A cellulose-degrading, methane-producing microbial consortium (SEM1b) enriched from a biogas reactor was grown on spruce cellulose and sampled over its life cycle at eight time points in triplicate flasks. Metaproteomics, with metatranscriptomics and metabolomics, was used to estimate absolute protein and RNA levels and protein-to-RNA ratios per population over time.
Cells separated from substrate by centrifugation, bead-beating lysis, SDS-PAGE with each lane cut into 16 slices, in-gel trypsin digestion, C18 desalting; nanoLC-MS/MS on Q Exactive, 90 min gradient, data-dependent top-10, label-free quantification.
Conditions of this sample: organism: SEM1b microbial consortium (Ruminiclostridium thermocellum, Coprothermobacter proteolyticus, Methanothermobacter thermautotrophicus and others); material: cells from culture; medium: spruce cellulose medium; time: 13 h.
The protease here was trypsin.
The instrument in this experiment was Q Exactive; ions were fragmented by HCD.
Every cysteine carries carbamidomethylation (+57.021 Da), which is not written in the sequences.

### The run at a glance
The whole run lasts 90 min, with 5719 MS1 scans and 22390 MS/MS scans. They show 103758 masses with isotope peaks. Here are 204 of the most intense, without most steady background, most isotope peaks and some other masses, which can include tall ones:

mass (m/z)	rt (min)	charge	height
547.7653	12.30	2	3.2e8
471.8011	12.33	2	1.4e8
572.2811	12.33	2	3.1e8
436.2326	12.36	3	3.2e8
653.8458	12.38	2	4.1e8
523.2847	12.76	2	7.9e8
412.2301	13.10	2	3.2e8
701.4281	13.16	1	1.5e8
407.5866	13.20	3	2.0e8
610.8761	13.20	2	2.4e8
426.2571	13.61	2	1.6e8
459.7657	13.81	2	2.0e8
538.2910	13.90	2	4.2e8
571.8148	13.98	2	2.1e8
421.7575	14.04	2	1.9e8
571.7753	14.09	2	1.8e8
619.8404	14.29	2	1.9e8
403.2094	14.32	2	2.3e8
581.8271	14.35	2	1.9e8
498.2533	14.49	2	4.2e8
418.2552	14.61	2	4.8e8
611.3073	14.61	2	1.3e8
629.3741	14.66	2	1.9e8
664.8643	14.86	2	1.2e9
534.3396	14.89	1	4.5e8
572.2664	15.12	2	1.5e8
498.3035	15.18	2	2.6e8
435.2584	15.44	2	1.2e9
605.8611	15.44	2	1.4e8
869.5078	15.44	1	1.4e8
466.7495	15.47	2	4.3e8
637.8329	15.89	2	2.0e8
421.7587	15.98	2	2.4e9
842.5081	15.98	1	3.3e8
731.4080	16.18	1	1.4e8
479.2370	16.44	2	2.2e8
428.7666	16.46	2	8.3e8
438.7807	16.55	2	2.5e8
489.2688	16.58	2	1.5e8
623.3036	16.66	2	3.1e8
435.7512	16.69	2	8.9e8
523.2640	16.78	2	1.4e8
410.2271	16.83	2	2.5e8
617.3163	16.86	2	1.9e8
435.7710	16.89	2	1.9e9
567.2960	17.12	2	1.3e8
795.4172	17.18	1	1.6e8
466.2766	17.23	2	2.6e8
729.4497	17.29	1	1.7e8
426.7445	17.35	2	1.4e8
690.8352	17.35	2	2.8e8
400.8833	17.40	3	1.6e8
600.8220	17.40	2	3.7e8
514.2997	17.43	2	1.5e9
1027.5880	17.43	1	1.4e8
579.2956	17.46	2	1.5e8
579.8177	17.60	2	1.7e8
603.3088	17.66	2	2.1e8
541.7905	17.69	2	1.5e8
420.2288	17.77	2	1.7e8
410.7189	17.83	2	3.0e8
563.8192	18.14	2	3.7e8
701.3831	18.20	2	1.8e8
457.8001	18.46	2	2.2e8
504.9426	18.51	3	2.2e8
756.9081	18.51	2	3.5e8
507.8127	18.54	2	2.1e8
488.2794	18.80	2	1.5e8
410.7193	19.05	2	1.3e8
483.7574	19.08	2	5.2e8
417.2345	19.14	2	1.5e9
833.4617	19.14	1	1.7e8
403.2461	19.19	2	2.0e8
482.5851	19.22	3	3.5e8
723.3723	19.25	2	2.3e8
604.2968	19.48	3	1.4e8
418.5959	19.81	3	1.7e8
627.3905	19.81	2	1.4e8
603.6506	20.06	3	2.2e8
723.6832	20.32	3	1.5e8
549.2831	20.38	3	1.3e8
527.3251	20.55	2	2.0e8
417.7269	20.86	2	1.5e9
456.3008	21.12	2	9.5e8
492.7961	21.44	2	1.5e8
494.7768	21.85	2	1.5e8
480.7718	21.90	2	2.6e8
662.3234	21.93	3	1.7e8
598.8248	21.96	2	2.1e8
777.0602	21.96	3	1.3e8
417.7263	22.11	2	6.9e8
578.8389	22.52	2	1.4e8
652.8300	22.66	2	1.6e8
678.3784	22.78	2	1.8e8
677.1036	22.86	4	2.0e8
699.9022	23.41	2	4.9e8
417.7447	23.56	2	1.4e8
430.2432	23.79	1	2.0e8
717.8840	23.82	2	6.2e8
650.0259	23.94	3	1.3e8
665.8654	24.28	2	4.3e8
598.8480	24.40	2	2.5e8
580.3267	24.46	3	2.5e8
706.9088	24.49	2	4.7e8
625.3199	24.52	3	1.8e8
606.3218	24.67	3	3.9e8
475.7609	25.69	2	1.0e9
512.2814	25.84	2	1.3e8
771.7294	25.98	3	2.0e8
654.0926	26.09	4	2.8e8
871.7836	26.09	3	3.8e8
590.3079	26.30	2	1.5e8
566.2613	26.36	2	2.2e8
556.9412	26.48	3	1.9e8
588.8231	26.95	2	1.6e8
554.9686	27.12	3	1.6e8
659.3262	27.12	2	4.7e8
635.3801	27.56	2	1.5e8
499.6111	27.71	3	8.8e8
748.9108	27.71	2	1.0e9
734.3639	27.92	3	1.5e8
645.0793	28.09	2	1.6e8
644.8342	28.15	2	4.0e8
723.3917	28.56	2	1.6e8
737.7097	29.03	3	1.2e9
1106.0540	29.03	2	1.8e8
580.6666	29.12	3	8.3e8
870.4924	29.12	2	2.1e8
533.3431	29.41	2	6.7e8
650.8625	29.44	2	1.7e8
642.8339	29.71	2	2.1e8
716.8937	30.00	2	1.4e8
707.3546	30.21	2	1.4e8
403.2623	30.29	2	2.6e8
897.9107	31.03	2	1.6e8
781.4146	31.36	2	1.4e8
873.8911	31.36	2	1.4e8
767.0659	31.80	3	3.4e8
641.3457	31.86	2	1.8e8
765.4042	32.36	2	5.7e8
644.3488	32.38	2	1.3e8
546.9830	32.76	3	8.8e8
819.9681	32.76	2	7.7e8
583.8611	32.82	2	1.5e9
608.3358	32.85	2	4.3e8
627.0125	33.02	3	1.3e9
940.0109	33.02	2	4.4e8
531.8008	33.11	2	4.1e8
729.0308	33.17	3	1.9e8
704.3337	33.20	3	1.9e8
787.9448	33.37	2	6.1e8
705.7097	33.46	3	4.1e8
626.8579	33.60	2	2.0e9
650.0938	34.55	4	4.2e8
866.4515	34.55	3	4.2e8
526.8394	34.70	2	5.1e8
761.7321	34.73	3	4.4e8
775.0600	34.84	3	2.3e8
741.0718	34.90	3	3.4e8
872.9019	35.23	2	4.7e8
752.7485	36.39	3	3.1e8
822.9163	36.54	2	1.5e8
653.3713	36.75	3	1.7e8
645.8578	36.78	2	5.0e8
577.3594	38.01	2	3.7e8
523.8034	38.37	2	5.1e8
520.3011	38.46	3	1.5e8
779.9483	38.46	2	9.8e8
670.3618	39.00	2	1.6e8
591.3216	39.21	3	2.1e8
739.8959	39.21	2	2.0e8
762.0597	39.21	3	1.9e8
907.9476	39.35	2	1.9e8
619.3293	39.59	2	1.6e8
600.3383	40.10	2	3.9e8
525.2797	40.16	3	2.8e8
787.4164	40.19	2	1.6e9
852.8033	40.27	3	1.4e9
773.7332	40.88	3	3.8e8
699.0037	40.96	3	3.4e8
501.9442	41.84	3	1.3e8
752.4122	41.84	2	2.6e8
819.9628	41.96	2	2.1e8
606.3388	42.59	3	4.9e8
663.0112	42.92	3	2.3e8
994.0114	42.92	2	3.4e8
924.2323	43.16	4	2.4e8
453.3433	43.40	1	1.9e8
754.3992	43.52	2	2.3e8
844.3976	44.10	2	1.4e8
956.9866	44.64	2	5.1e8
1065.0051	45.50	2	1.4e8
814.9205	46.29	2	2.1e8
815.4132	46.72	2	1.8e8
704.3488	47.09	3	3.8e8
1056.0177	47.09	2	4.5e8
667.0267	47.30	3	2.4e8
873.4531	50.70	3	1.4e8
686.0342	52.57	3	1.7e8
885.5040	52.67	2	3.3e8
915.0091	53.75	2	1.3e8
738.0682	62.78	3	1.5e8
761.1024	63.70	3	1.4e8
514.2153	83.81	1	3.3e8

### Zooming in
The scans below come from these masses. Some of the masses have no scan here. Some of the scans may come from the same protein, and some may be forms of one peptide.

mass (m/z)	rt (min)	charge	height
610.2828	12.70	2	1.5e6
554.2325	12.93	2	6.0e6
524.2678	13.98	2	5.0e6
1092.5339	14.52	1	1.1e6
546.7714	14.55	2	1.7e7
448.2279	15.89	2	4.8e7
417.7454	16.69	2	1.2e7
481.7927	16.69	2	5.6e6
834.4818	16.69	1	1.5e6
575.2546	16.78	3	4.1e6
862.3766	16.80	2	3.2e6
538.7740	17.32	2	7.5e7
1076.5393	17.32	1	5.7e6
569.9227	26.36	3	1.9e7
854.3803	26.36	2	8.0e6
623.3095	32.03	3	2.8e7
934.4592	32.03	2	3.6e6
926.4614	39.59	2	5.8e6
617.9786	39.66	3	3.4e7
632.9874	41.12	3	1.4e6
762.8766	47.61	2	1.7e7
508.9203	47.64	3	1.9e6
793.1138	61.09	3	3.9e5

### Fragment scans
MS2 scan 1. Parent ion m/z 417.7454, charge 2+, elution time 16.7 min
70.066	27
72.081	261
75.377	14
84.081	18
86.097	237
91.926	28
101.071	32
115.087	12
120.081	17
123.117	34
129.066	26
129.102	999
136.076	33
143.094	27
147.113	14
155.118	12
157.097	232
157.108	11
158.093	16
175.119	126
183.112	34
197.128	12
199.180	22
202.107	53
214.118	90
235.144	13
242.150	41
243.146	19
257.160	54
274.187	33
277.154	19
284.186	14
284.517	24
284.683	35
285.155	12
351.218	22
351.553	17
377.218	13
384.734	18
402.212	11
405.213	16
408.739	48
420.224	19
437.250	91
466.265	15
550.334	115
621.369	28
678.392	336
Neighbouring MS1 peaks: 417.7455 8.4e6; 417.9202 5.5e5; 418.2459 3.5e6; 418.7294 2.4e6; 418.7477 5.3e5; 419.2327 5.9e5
Peak labels: 72.08 imm. V, 86.10 imm. L/I, 101.07 GA-28 internal, 129.07 GA internal, 129.10 a(2), 136.08 imm. Y, 157.10 b(2), 157.11 y(1)-18, 158.09 y(1)-17, 175.12 y(1), 214.12 b(3), 242.15 GAL internal, 257.16 y(2)-17, 274.19 y(2), 277.15 LY internal, 285.16 b(4), 405.21 GALY internal, 408.74 precursor-18^2, 420.22 y(3)-17, 437.25 y(3), 550.33 y(4), 621.37 y(5), 678.39 y(6)
Best hit: GVGALYVR
Chance of being right: 0.99
From: Cysteine desulfurase IscS (iscS1, L7VQR6, Thermoclostridium stercorarium)

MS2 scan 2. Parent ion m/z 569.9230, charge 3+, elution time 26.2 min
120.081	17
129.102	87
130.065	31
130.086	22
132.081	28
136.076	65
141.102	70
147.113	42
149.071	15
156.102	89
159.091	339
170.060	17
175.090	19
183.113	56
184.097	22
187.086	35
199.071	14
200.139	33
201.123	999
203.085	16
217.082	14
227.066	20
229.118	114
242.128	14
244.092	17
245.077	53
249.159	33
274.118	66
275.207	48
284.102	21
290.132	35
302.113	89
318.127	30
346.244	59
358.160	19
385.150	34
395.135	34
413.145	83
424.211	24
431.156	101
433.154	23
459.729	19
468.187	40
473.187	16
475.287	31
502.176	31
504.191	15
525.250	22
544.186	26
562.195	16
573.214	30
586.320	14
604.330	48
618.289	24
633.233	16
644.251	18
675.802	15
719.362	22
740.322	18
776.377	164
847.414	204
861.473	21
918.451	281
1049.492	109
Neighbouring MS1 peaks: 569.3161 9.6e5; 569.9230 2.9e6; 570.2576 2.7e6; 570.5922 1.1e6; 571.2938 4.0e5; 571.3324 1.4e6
Peak labels: 129.10 y(1)-18, 130.09 y(1)-17, 147.11 y(1), 159.09 imm. W, 175.09 MA-28 internal, 200.14 AK internal, 201.12 a(2), 203.09 MA internal, 217.08 ED-28 internal, 227.07 ED-18 internal, 229.12 b(2), 244.09 AGD internal, 245.08 ED internal, 274.12 DW-28 internal, 275.21 y(2), 290.13 WM-28 internal, 302.11 DW internal, 318.13 WM internal, 346.24 y(3), 358.16 b(3), 413.15 EDW-18 internal, 424.21 y(8)^2, 431.16 EDW internal, 433.15 DWM internal, 459.73 y(9)^2, 473.19 b(4), 475.29 y(4), 504.19 DWMA internal, 525.25 y(10)^2, 562.20 EDWM internal, 586.32 y(5)-18, 604.33 y(5), 618.29 y(11)^2, 675.80 y(12)^2, 719.36 y(6), 740.32 y(13)^2, 776.38 y(7), 847.41 y(8), 918.45 y(9), 1049.49 y(10)
Best hit: DIEDWMAAGDEEAKK
Chance of being right: 0.99
From: Acetate kinase (ackA, B5Y7W0, Coprothermobacter proteolyticus)

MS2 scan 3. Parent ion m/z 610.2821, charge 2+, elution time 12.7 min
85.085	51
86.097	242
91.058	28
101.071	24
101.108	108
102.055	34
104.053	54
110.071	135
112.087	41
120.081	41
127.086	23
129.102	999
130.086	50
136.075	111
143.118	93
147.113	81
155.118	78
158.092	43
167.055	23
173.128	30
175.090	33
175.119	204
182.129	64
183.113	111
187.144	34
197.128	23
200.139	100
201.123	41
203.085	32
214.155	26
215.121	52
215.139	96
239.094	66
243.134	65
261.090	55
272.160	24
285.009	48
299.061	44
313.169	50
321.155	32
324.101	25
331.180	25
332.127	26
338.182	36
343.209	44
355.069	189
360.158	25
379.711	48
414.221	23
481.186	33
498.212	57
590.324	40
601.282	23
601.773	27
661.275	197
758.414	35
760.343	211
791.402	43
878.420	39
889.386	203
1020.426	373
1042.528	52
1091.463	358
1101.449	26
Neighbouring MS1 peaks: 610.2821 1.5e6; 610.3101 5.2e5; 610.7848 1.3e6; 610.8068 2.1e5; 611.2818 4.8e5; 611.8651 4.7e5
Peak labels: 101.11 a(1), 102.06 imm. E, 104.05 imm. M, 112.09 imm. R-17, 136.08 imm. Y, 158.09 y(1)-17, 175.09 AM-28 internal, 175.12 y(1), 182.13 b(2)-18, 183.11 b(2)-17, 200.14 b(2), 203.09 AM internal, 261.09 ME internal, 313.17 b(3)-18, 321.16 y(2)-17, 324.10 YC internal, 331.18 b(3), 332.13 AME internal, 338.18 y(2), 360.16 MEV internal, 481.19 y(3)-17, 498.21 y(3), 601.28 precursor-18^2, 601.77 precursor-17^2, 661.28 y(4), 760.34 y(5), 889.39 y(6), 1020.43 y(7), 1091.46 y(8)
Best hit: KAMEVYCYR
Chance of being right: 0.99
From: Acetate kinase (ackA, B5Y7W0, Coprothermobacter proteolyticus)

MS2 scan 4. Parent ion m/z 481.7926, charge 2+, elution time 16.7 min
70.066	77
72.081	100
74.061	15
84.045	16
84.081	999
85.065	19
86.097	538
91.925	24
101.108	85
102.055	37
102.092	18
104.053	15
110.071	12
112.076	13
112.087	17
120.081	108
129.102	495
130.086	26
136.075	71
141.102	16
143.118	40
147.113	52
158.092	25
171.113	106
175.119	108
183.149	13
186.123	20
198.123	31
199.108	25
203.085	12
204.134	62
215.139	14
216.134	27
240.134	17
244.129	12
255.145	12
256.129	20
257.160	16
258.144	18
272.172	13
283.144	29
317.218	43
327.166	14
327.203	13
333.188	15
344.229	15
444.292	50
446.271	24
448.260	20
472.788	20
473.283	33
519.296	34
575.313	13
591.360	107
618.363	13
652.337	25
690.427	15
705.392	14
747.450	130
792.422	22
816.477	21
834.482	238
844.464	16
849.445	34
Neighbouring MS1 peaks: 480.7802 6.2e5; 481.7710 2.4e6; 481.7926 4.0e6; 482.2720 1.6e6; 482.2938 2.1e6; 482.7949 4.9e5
Peak labels: 72.08 imm. V, 84.08 imm. K-17, 86.10 imm. L/I, 101.11 a(1), 112.09 imm. R-17, 120.08 imm. F, 143.12 GL-28 internal, 158.09 y(1)-17, 171.11 GL internal, 175.12 y(1), 198.12 b(2)-18, 199.11 b(2)-17, 216.13 b(2), 244.13 SGV internal, 255.15 b(3)-18, 256.13 b(3)-17, 257.16 y(2)-17, 444.29 y(4), 472.79 precursor-18^2, 473.28 precursor-17^2, 519.30 b(5), 591.36 y(5), 690.43 y(6), 747.45 y(7), 816.48 y(8)-18, 834.48 y(8)
Best hit: KSGVFGLVR
Chance of being right: 0.99
From: Acetate kinase (ackA, B5Y7W0, Coprothermobacter proteolyticus)

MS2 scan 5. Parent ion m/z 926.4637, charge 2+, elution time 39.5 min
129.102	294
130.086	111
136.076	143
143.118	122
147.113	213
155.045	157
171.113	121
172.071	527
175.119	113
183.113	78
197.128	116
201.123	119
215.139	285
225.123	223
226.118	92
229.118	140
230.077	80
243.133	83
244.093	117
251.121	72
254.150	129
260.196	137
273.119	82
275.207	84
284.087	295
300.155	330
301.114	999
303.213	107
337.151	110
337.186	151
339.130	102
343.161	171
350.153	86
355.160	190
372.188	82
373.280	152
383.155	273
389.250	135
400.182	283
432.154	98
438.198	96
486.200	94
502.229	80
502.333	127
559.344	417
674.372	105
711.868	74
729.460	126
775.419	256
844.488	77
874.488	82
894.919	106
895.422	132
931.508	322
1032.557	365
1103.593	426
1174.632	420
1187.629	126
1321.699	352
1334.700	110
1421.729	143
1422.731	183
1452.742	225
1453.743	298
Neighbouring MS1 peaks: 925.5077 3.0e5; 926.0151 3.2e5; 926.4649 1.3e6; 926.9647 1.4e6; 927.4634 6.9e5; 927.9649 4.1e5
Peak labels: 129.10 y(1)-18, 130.09 y(1)-17, 147.11 y(1), 215.14 a(2), 225.12 b(2)-18, 243.13 b(2), 275.21 y(2), 300.16 b(3), 389.25 y(3), 502.33 y(4), 729.46 y(6), 844.49 y(7), 1187.63 y(10), 1334.70 y(11), 1421.73 y(12), 1422.73 y(12) isotope
Best hit: ELGMSFDEVDNLLNKK
Chance of being right: 0.99
From: Acetate kinase (ackA, B5Y7W0, Coprothermobacter proteolyticus)

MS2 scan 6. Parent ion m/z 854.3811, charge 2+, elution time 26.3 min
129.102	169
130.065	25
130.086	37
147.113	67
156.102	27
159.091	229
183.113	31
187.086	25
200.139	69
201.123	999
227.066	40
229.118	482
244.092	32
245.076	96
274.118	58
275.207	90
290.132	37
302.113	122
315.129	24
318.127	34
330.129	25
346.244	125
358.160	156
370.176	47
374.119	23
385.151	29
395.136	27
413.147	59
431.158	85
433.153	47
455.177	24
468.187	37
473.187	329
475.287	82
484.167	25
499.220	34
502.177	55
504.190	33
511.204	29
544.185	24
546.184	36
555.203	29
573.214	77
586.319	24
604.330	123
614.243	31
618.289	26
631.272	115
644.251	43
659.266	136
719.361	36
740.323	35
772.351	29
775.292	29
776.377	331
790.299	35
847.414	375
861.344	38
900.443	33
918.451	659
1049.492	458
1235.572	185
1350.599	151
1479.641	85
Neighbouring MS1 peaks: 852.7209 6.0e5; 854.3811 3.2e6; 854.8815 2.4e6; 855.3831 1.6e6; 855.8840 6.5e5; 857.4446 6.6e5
The same neutral mass as scan 2, at another charge and at about the same time. Recurring here: that scan's y(5), y(6), y(7), y(8), y(9), y(10), y(11)^2 and y(13)^2.
Peak labels: 129.10 y(1)-18, 130.09 y(1)-17, 147.11 y(1), 159.09 imm. W, 200.14 AK internal, 201.12 a(2), 227.07 ED-18 internal, 229.12 b(2), 244.09 AGD internal, 245.08 ED internal, 274.12 DW-28 internal, 275.21 y(2), 290.13 WM-28 internal, 302.11 DW internal, 315.13 AAGD internal, 318.13 WM internal, 330.13 EEA internal, 346.24 y(3), 358.16 b(3), 374.12 DEE internal, 413.15 EDW-18 internal, 431.16 EDW internal, 433.15 DWM internal, 455.18 b(4)-18, 473.19 b(4), 475.29 y(4), 504.19 DWMA internal, 586.32 y(5)-18, 604.33 y(5), 618.29 y(11)^2, 631.27 a(5), 659.27 b(5), 719.36 y(6), 740.32 y(13)^2, 776.38 y(7), 790.30 b(6), 847.41 y(8), 861.34 b(7), 900.44 y(9)-18, 918.45 y(9), 1049.49 y(10), 1235.57 y(11), 1350.60 y(12), 1479.64 y(13)
Best hit: DIEDWMAAGDEEAKK
Chance of being right: 0.99
From: Acetate kinase (ackA, B5Y7W0, Coprothermobacter proteolyticus)

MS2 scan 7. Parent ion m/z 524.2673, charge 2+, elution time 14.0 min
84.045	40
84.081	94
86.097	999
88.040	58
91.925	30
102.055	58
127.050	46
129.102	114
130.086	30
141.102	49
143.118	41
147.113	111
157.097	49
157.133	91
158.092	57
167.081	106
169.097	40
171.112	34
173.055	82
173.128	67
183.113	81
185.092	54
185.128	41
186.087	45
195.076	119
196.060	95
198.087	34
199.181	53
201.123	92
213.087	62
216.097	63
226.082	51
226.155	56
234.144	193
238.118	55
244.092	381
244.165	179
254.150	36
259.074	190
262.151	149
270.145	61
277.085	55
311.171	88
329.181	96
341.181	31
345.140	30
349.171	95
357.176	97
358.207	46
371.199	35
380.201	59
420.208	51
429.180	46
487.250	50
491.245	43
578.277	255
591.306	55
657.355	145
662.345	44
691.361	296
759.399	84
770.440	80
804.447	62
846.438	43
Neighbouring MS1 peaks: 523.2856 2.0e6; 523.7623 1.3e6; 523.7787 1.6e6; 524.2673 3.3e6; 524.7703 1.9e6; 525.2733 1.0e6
Peak labels: 84.08 imm. K-17, 86.10 imm. L/I, 88.04 imm. D, 129.10 y(1)-18, 130.09 y(1)-17, 147.11 y(1), 157.13 AI-28 internal, 173.06 b(2), 173.13 IS-28 internal, 183.11 IS-18 internal, 185.13 AI internal, 201.12 IS internal, 216.10 a(3), 226.08 b(3)-18, 234.14 y(2), 244.09 b(3), 329.18 a(4), 345.14 SAAD internal, 349.17 y(3), 357.18 b(4), 420.21 y(4), 491.25 y(5), 578.28 y(6), 691.36 y(7), 804.45 y(8)
Best hit: GDAIISAADSK
Chance of being right: 0.99
From: Acetate kinase (ackA, B5Y7W0, Coprothermobacter proteolyticus)

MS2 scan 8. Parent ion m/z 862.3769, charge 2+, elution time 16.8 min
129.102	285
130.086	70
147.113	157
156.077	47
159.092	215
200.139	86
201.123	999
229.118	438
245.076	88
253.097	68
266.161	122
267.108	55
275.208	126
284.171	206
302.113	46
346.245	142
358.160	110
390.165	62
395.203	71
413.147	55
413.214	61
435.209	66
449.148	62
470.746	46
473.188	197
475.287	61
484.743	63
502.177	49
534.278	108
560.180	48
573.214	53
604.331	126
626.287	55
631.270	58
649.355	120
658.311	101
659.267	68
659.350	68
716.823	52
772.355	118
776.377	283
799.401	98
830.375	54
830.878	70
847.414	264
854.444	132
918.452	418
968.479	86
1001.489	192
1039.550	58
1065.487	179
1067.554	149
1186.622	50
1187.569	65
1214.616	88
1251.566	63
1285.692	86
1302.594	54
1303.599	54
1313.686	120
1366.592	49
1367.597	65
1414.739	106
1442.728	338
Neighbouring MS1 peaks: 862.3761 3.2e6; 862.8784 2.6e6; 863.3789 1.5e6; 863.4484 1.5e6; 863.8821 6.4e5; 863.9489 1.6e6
Compared with scan 6, the neutral mass is about 15.99 Da heavier. The peaks in common include that scan's y(1), y(2), y(3), y(4), y(5), y(7), y(8) and y(9). Moved by the same mass, divided by the ion's charge: scan 6's y(10) to 1065.49, y(11) to 1251.57, y(11)^2 to 626.29, y(12) to 1366.59.
Peak labels: 129.10 y(1)-18, 130.09 y(1)-17, 147.11 y(1), 159.09 imm. W, 200.14 AK internal, 201.12 a(2), 229.12 b(2), 245.08 ED internal, 275.21 y(2), 302.11 DW internal, 346.25 y(3), 358.16 b(3), 449.15 DWM[Oxidation] internal, 473.19 b(4), 475.29 y(4), 604.33 y(5), 626.29 y(11)^2, 631.27 a(5), 659.27 b(5), 776.38 y(7), 830.38 precursor-64^2, 830.88 precursor-64^2 isotope, 847.41 y(8), 918.45 y(9), 1001.49 y(10)-64, 1065.49 y(10), 1187.57 y(11)-64, 1251.57 y(11), 1302.59 y(12)-64, 1303.60 y(12)-64 isotope, 1366.59 y(12), 1367.60 y(12) isotope
Best hit: DIEDWM[Oxidation]AAGDEEAKK
Chance of being right: 0.99
From: Acetate kinase (ackA, B5Y7W0, Coprothermobacter proteolyticus)

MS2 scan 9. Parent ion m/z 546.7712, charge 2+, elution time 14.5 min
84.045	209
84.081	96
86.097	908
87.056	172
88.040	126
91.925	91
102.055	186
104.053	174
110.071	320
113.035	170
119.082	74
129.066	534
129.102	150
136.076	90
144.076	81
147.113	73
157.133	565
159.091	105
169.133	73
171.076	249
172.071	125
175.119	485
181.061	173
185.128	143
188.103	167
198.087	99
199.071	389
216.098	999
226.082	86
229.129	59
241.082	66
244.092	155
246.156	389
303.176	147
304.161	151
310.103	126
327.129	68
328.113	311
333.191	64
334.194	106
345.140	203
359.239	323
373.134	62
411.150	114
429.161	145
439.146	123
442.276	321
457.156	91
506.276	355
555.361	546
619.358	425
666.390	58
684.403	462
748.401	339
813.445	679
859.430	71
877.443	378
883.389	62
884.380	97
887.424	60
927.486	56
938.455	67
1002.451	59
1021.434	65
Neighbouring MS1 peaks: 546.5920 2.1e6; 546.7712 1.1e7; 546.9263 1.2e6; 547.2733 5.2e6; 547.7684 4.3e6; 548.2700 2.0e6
Peak labels: 84.05 imm. E-18, 86.10 imm. L/I, 87.06 imm. N, 102.06 imm. E, 104.05 imm. M, 157.13 IA-28 internal, 175.12 y(1), 185.13 IA internal, 188.10 a(2), 198.09 b(2)-18, 199.07 b(2)-17, 216.10 b(2), 226.08 NE-18 internal, 229.13 y(2)-17, 244.09 NE internal, 246.16 y(2), 327.13 b(3)-18, 328.11 b(3)-17, 345.14 b(3), 359.24 y(3), 373.13 NEE internal, 442.28 y(4)-64, 457.16 b(4)-17, 506.28 y(4), 555.36 y(5)-64, 619.36 y(5), 684.40 y(6)-64, 748.40 y(6), 813.45 y(7)-64, 859.43 y(7)-18, 877.44 y(7), 927.49 y(8)-64
Best hit: TNEELM[Oxidation]IAR
Chance of being right: 0.99
From: Acetate kinase (ackA, B5Y7W0, Coprothermobacter proteolyticus)

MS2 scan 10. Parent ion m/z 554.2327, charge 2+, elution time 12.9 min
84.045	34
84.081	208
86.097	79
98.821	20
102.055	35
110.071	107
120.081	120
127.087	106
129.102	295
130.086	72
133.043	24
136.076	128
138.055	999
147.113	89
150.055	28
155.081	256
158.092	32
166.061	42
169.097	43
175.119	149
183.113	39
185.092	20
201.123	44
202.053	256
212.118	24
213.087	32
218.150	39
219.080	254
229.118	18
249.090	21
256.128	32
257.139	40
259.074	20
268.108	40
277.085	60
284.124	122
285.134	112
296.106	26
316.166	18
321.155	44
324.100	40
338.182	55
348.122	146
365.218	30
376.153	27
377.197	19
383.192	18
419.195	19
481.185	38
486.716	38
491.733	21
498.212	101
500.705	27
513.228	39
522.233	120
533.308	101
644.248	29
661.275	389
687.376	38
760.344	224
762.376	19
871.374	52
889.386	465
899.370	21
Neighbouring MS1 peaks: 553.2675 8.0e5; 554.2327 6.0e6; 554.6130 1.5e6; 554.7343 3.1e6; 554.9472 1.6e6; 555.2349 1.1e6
Compared with scan 3, the neutral mass is about 112.10 Da lighter. Shared peaks include that scan's y(1), y(2), y(3), y(4), y(5) and y(6). Moved by the same mass: scan 3's b(3) to 219.08 (b(2) here).
Peak labels: 84.05 imm. E-18, 102.06 imm. E, 133.04 imm. C(cam), 136.08 imm. Y, 155.08 b(2)-64, 158.09 y(1)-17, 175.12 y(1), 219.08 b(2), 284.12 b(3)-64, 321.16 y(2)-17, 338.18 y(2), 348.12 b(3), 376.15 M[Oxidation]EV internal, 383.19 b(4)-64, 481.19 y(3)-17, 498.21 y(3), 522.23 precursor-64^2, 644.25 y(4)-17, 661.28 y(4), 760.34 y(5), 871.37 y(6)-18, 889.39 y(6)
Best hit: AM[Oxidation]EVYCYR
Chance of being right: 0.99
From: Acetate kinase (ackA, B5Y7W0, Coprothermobacter proteolyticus)

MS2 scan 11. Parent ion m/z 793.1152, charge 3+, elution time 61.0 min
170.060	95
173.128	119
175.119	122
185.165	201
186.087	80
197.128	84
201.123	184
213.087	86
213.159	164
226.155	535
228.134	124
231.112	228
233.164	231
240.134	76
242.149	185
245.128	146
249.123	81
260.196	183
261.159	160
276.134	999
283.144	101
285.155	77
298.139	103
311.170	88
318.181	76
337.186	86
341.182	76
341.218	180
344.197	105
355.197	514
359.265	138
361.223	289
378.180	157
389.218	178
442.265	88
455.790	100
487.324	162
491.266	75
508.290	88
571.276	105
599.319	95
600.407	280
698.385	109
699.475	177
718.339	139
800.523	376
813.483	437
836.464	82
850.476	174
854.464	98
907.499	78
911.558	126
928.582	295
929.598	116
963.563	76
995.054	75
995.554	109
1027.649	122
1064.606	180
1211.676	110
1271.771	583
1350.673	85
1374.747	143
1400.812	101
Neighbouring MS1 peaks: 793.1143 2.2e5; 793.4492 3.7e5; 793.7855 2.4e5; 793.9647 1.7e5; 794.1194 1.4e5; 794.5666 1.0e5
Peak labels: 173.13 TV-28 internal, 185.17 VL-28 internal, 201.12 TV internal, 213.09 DP internal, 213.16 VL internal, 226.16 PK internal, 228.13 VQ internal, 231.11 FT-18 internal, 233.16 FL-28 internal, 242.15 LQ internal, 245.13 PF internal, 249.12 FT internal, 260.20 y(2), 261.16 FL internal, 276.13 b(3), 318.18 GFL internal, 337.19 PKE-18 internal, 341.18 DPK internal, 341.22 VLQ internal, 344.20 PFV internal, 355.20 PKE internal, 359.27 y(3), 361.22 a(4), 389.22 b(4), 442.27 QTVL internal, 455.79 y(8)-18^2, 487.32 y(4), 599.32 PKEPF internal, 600.41 y(5), 698.39 PKEPFV internal, 699.48 y(6), 800.52 y(7), 813.48 y(14)^2, 911.56 y(8)-17, 928.58 y(8), 995.05 y(17)^2, 995.55 y(17)^2 isotope, 1027.65 y(9), 1271.77 y(11), 1350.67 b(12), 1400.81 y(12)
Best hit: AGFLFTDPKEPFVQTVLQVLK
Chance of being right: 0.90
From: Succinyl-diaminopimelate desuccinylase (COPRO5265_1515, B5Y693, Coprothermobacter proteolyticus)

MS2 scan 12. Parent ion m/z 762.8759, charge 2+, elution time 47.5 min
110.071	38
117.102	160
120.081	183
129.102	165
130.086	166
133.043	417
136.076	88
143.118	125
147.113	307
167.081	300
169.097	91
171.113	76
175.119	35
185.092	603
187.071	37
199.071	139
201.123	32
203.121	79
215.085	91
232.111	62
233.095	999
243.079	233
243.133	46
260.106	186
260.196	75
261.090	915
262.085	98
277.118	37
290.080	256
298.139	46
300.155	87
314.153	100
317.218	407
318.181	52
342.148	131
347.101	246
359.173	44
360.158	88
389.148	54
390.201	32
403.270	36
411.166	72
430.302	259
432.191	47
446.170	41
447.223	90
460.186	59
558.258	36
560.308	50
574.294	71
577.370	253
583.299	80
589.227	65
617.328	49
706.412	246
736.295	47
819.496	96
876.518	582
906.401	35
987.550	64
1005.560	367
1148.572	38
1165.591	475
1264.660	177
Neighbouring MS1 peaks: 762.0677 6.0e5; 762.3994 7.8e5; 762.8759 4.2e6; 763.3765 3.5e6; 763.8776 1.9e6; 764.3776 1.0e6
Peak labels: 120.08 imm. F, 129.10 y(1)-18, 130.09 y(1)-17, 133.04 imm. C(cam), 143.12 GL-28 internal, 147.11 y(1), 171.11 GL internal, 187.07 EG internal, 232.11 VC-28 internal, 233.10 a(2), 243.08 b(2)-18, 243.13 LE internal, 260.11 VC internal, 260.20 y(2), 261.09 b(2), 262.09 CE-28 internal, 277.12 EF internal, 290.08 CE internal, 300.16 EGL internal, 317.22 y(3), 318.18 FLG internal, 342.15 b(3)-18, 347.10 CEG internal, 360.16 b(3), 389.15 VCE internal, 390.20 LEF internal, 430.30 y(4), 446.17 VCEG internal, 447.22 GLEF internal, 460.19 CEGL internal, 574.29 y(10)-18^2, 577.37 y(5), 583.30 y(10)^2, 706.41 y(6), 819.50 y(7), 876.52 y(8), 987.55 y(9)-18, 1005.56 y(9), 1148.57 y(10)-17, 1165.59 y(10), 1264.66 y(11)
Best hit: EMVCEGLEFLGIK
Chance of being right: 0.99
From: Acetate kinase (ackA, B5Y7W0, Coprothermobacter proteolyticus)

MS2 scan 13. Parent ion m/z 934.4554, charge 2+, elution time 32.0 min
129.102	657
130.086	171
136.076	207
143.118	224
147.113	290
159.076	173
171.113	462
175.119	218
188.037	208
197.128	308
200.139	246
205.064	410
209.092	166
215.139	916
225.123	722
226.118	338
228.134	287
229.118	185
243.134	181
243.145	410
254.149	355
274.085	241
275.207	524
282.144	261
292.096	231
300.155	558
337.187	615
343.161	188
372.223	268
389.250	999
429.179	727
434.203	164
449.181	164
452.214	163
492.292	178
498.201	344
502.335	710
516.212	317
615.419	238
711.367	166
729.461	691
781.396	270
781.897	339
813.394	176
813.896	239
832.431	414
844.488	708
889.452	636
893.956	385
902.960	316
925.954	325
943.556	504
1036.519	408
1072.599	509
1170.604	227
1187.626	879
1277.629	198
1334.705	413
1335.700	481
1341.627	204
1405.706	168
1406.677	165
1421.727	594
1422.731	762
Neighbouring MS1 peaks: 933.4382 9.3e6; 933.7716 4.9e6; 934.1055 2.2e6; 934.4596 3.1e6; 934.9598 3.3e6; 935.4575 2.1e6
Relative to scan 5, this peptide measures about 15.98 Da heavier. Recurring here: that scan's y(2), y(3), y(4), y(6), y(7), y(10), y(11) and y(12).
Peak labels: 129.10 y(1)-18, 130.09 y(1)-17, 147.11 y(1), 200.14 NL-28 internal, 205.06 GM[Oxidation] internal, 215.14 a(2), 225.12 b(2)-18, 228.13 NL internal, 229.12 EV internal, 243.13 b(2), 243.15 NK internal, 274.09 GM[Oxidation]S-18 internal, 275.21 y(2), 282.14 b(3)-18, 292.10 GM[Oxidation]S internal, 300.16 b(3), 343.16 DNL internal, 372.22 y(3)-17, 389.25 y(3), 429.18 b(4)-18, 502.34 y(4), 516.21 b(5)-18, 615.42 y(5), 711.37 y(12)^2, 729.46 y(6), 781.40 y(14)-64^2, 781.90 y(14)-64^2 isotope, 813.39 y(14)^2, 813.90 y(14)^2 isotope, 844.49 y(7), 943.56 y(8), 1072.60 y(9), 1170.60 y(10)-17, 1187.63 y(10), 1334.71 y(11), 1335.70 y(11) isotope, 1421.73 y(12), 1422.73 y(12) isotope
Best hit: ELGM[Oxidation]SFDEVDNLLNKK
Chance of being right: 0.99
From: Acetate kinase (ackA, B5Y7W0, Coprothermobacter proteolyticus)
Further peaks fit a co-eluting peptide: VAVEEGTM[Oxidation]FGPGGEGFLR, charge 2, m/z 934.95; its peaks: 171.11 b(2), 175.12 y(1), 492.29 y(4), 832.43 y(8), 889.45 y(9), 1036.52 y(10), 1341.63 y(13)

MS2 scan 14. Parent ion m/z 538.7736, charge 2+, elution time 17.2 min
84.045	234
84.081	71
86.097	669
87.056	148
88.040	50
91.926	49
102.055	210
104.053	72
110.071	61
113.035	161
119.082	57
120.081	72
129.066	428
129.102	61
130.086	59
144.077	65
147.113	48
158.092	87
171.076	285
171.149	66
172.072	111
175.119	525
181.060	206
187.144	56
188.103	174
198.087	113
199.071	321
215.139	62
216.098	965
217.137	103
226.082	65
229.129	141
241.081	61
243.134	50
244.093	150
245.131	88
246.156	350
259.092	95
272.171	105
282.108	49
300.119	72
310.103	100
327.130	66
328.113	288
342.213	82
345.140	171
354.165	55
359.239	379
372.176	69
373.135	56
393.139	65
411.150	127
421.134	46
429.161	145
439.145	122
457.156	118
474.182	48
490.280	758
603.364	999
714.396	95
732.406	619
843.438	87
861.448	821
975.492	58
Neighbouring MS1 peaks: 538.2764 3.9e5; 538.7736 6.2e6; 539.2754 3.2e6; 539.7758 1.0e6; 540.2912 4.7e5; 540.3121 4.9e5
Compared with scan 9, the neutral mass is about 16.00 Da lighter. The peaks in common include that scan's b(2), b(3), y(1), y(2) and y(3). Shifted by that mass: that scan's y(4) to 490.28, y(5) to 603.36, y(6) to 732.41, y(7) to 861.45.
Peak labels: 84.05 imm. E-18, 86.10 imm. L/I, 87.06 imm. N, 102.06 imm. E, 104.05 imm. M, 158.09 y(1)-17, 175.12 y(1), 188.10 a(2), 198.09 b(2)-18, 199.07 b(2)-17, 215.14 EL-28 internal, 216.10 b(2), 217.14 LM-28 internal, 226.08 NE-18 internal, 229.13 y(2)-17, 241.08 EE-18 internal, 243.13 EL internal, 244.09 NE internal, 245.13 LM internal, 246.16 y(2), 259.09 EE internal, 327.13 b(3)-18, 328.11 b(3)-17, 342.21 y(3)-17, 345.14 b(3), 354.17 EEL-18 internal, 359.24 y(3), 372.18 EEL internal, 373.14 NEE internal, 457.16 b(4)-17, 474.18 b(4), 490.28 y(4), 603.36 y(5), 714.40 y(6)-18, 732.41 y(6), 843.44 y(7)-18, 861.45 y(7), 975.49 y(8)
Best hit: TNEELMIAR
Chance of being right: 0.99
From: Acetate kinase (ackA, B5Y7W0, Coprothermobacter proteolyticus)

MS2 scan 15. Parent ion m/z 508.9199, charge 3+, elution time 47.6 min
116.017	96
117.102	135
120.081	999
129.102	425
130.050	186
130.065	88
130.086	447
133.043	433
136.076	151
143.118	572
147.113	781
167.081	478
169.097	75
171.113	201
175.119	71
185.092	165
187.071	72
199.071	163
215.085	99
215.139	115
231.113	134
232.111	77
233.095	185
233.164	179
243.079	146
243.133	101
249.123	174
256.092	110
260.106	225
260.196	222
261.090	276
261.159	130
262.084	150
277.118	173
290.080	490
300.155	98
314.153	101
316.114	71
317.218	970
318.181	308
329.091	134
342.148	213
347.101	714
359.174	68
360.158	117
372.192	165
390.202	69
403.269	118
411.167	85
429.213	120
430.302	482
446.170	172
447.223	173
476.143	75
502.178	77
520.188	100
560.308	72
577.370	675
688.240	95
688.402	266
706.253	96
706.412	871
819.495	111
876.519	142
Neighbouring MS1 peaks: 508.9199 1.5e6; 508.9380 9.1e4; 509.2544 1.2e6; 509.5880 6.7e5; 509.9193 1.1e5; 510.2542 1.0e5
The same neutral mass as scan 12, at another charge and at about the same time. Shared peaks include scan 12's y(1), y(2), y(3), y(4), y(5), y(6), y(7) and y(8).
Peak labels: 120.08 imm. F, 129.10 y(1)-18, 130.09 y(1)-17, 133.04 imm. C(cam), 143.12 GL-28 internal, 147.11 y(1), 171.11 GL internal, 187.07 EG internal, 215.14 LE-28 internal, 232.11 VC-28 internal, 233.10 a(2), 233.16 FL-28 internal, 243.08 b(2)-18, 243.13 LE internal, 249.12 EF-28 internal, 260.11 VC internal, 260.20 y(2), 261.09 b(2), 261.16 FL internal, 262.08 CE-28 internal, 277.12 EF internal, 290.08 CE internal, 300.16 EGL internal, 317.22 y(3), 318.18 FLG internal, 329.09 CEG-18 internal, 342.15 b(3)-18, 347.10 CEG internal, 360.16 b(3), 372.19 LEF-18 internal, 390.20 LEF internal, 430.30 y(4), 446.17 VCEG internal, 447.22 GLEF internal, 502.18 b(4)-18, 520.19 b(4), 577.37 y(5), 688.24 b(6)-18, 688.40 y(6)-18, 706.25 b(6), 706.41 y(6), 819.50 y(7), 876.52 y(8)
Best hit: EMVCEGLEFLGIK
Chance of being right: 0.99
From: Acetate kinase (ackA, B5Y7W0, Coprothermobacter proteolyticus)

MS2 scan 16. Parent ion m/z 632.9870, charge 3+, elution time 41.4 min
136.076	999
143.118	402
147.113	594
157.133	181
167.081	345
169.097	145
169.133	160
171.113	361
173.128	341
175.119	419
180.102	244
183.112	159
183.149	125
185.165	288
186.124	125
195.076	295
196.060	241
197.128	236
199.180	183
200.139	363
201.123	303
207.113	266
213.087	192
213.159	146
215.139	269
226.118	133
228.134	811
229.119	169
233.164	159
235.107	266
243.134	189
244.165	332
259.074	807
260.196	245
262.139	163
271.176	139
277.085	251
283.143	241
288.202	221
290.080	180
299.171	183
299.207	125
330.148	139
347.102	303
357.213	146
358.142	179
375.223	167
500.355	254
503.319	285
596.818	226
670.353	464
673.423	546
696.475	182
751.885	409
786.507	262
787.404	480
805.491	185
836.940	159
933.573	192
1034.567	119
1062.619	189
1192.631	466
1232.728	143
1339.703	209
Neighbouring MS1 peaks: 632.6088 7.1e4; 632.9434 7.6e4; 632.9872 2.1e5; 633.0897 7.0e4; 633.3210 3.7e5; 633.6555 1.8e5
Peak labels: 147.11 y(1), 213.09 b(2)-64, 259.07 b(2)-18, 262.14 y(2), 277.09 b(2), 299.21 GIK internal, 347.10 CEG internal, 357.21 y(3)-18, 358.14 b(3)-18, 375.22 y(3), 503.32 y(4), 673.42 y(6), 786.51 y(7), 933.57 y(8), 1062.62 y(9), 1232.73 y(11)
Best hit: EM[Oxidation]VCEGLEFLGIKLDK
Chance of being right: 0.99
From: Acetate kinase (ackA, B5Y7W0, Coprothermobacter proteolyticus)

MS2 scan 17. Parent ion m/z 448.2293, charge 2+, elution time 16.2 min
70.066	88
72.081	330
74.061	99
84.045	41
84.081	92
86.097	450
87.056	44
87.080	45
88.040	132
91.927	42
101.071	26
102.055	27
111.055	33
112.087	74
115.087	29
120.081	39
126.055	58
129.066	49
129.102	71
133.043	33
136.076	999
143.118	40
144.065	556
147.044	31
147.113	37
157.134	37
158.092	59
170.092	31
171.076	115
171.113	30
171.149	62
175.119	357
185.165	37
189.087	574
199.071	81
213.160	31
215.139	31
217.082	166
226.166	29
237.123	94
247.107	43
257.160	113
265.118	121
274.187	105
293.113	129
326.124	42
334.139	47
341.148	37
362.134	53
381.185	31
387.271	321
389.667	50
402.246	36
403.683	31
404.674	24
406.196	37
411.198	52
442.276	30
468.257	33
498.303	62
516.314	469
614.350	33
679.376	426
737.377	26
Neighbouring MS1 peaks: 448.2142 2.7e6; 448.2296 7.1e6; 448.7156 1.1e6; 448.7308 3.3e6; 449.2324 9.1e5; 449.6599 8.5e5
Peak labels: 72.08 imm. V, 74.06 imm. T, 84.05 imm. E-18, 86.10 imm. L/I, 88.04 a(1), 102.06 imm. E, 112.09 imm. R-17, 136.08 imm. Y, 158.09 y(1)-17, 175.12 y(1), 185.17 IV-28 internal, 189.09 a(2), 199.07 b(2)-18, 213.16 IV internal, 217.08 b(2), 237.12 TY-28 internal, 247.11 TY-18 internal, 257.16 y(2)-17, 265.12 TY internal, 274.19 y(2), 293.11 YE internal, 362.13 b(3)-18, 387.27 y(3), 406.20 YEI internal, 498.30 y(4)-18, 516.31 y(4), 679.38 y(5)
Best hit: DTYEIVR
Chance of being right: 0.90
From: Acetate kinase (ackA, B5Y7W0, Coprothermobacter proteolyticus)

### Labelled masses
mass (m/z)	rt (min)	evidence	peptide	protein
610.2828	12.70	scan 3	KAMEVYCYR	ackA
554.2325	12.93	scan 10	AM[Oxidation]EVYCYR	ackA
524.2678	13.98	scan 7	GDAIISAADSK	ackA
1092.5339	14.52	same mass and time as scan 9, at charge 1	TNEELM[Oxidation]IAR	ackA
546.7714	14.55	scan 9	TNEELM[Oxidation]IAR	ackA
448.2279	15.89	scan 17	DTYEIVR	ackA
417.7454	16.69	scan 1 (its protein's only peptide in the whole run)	GVGALYVR	iscS1 (rests on one peptide)
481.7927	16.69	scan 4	KSGVFGLVR	ackA
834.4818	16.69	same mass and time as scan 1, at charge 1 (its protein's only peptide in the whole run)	GVGALYVR	iscS1 (rests on one peptide)
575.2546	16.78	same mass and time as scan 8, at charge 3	DIEDWM[Oxidation]AAGDEEAKK	ackA
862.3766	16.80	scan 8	DIEDWM[Oxidation]AAGDEEAKK	ackA
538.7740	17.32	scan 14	TNEELMIAR	ackA
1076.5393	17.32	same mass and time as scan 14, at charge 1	TNEELMIAR	ackA
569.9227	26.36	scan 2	DIEDWMAAGDEEAKK	ackA
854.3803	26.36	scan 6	DIEDWMAAGDEEAKK	ackA
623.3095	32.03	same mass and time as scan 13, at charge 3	ELGM[Oxidation]SFDEVDNLLNKK	ackA
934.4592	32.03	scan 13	ELGM[Oxidation]SFDEVDNLLNKK	ackA
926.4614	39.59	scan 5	ELGMSFDEVDNLLNKK	ackA
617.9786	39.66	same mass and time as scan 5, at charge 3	ELGMSFDEVDNLLNKK	ackA
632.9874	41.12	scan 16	EM[Oxidation]VCEGLEFLGIKLDK	ackA
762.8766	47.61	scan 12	EMVCEGLEFLGIK	ackA
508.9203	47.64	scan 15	EMVCEGLEFLGIK	ackA
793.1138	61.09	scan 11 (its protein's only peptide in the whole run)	AGFLFTDPKEPFVQTVLQVLK	Succinyl-diaminopimelate desuccinylase (B5Y693) (rests on one peptide)

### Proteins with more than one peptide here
- Scans 2, 3, 4, 5, 6, 7, 8, 9, 10, 12, 13, 14, 15, 16 and 17: 10 peptides of Acetate kinase (ackA, B5Y7W0, Coprothermobacter proteolyticus). These scans cover residues 256-279, 287-309, 342-357, 364-374 and 382-397 of its 400 residues.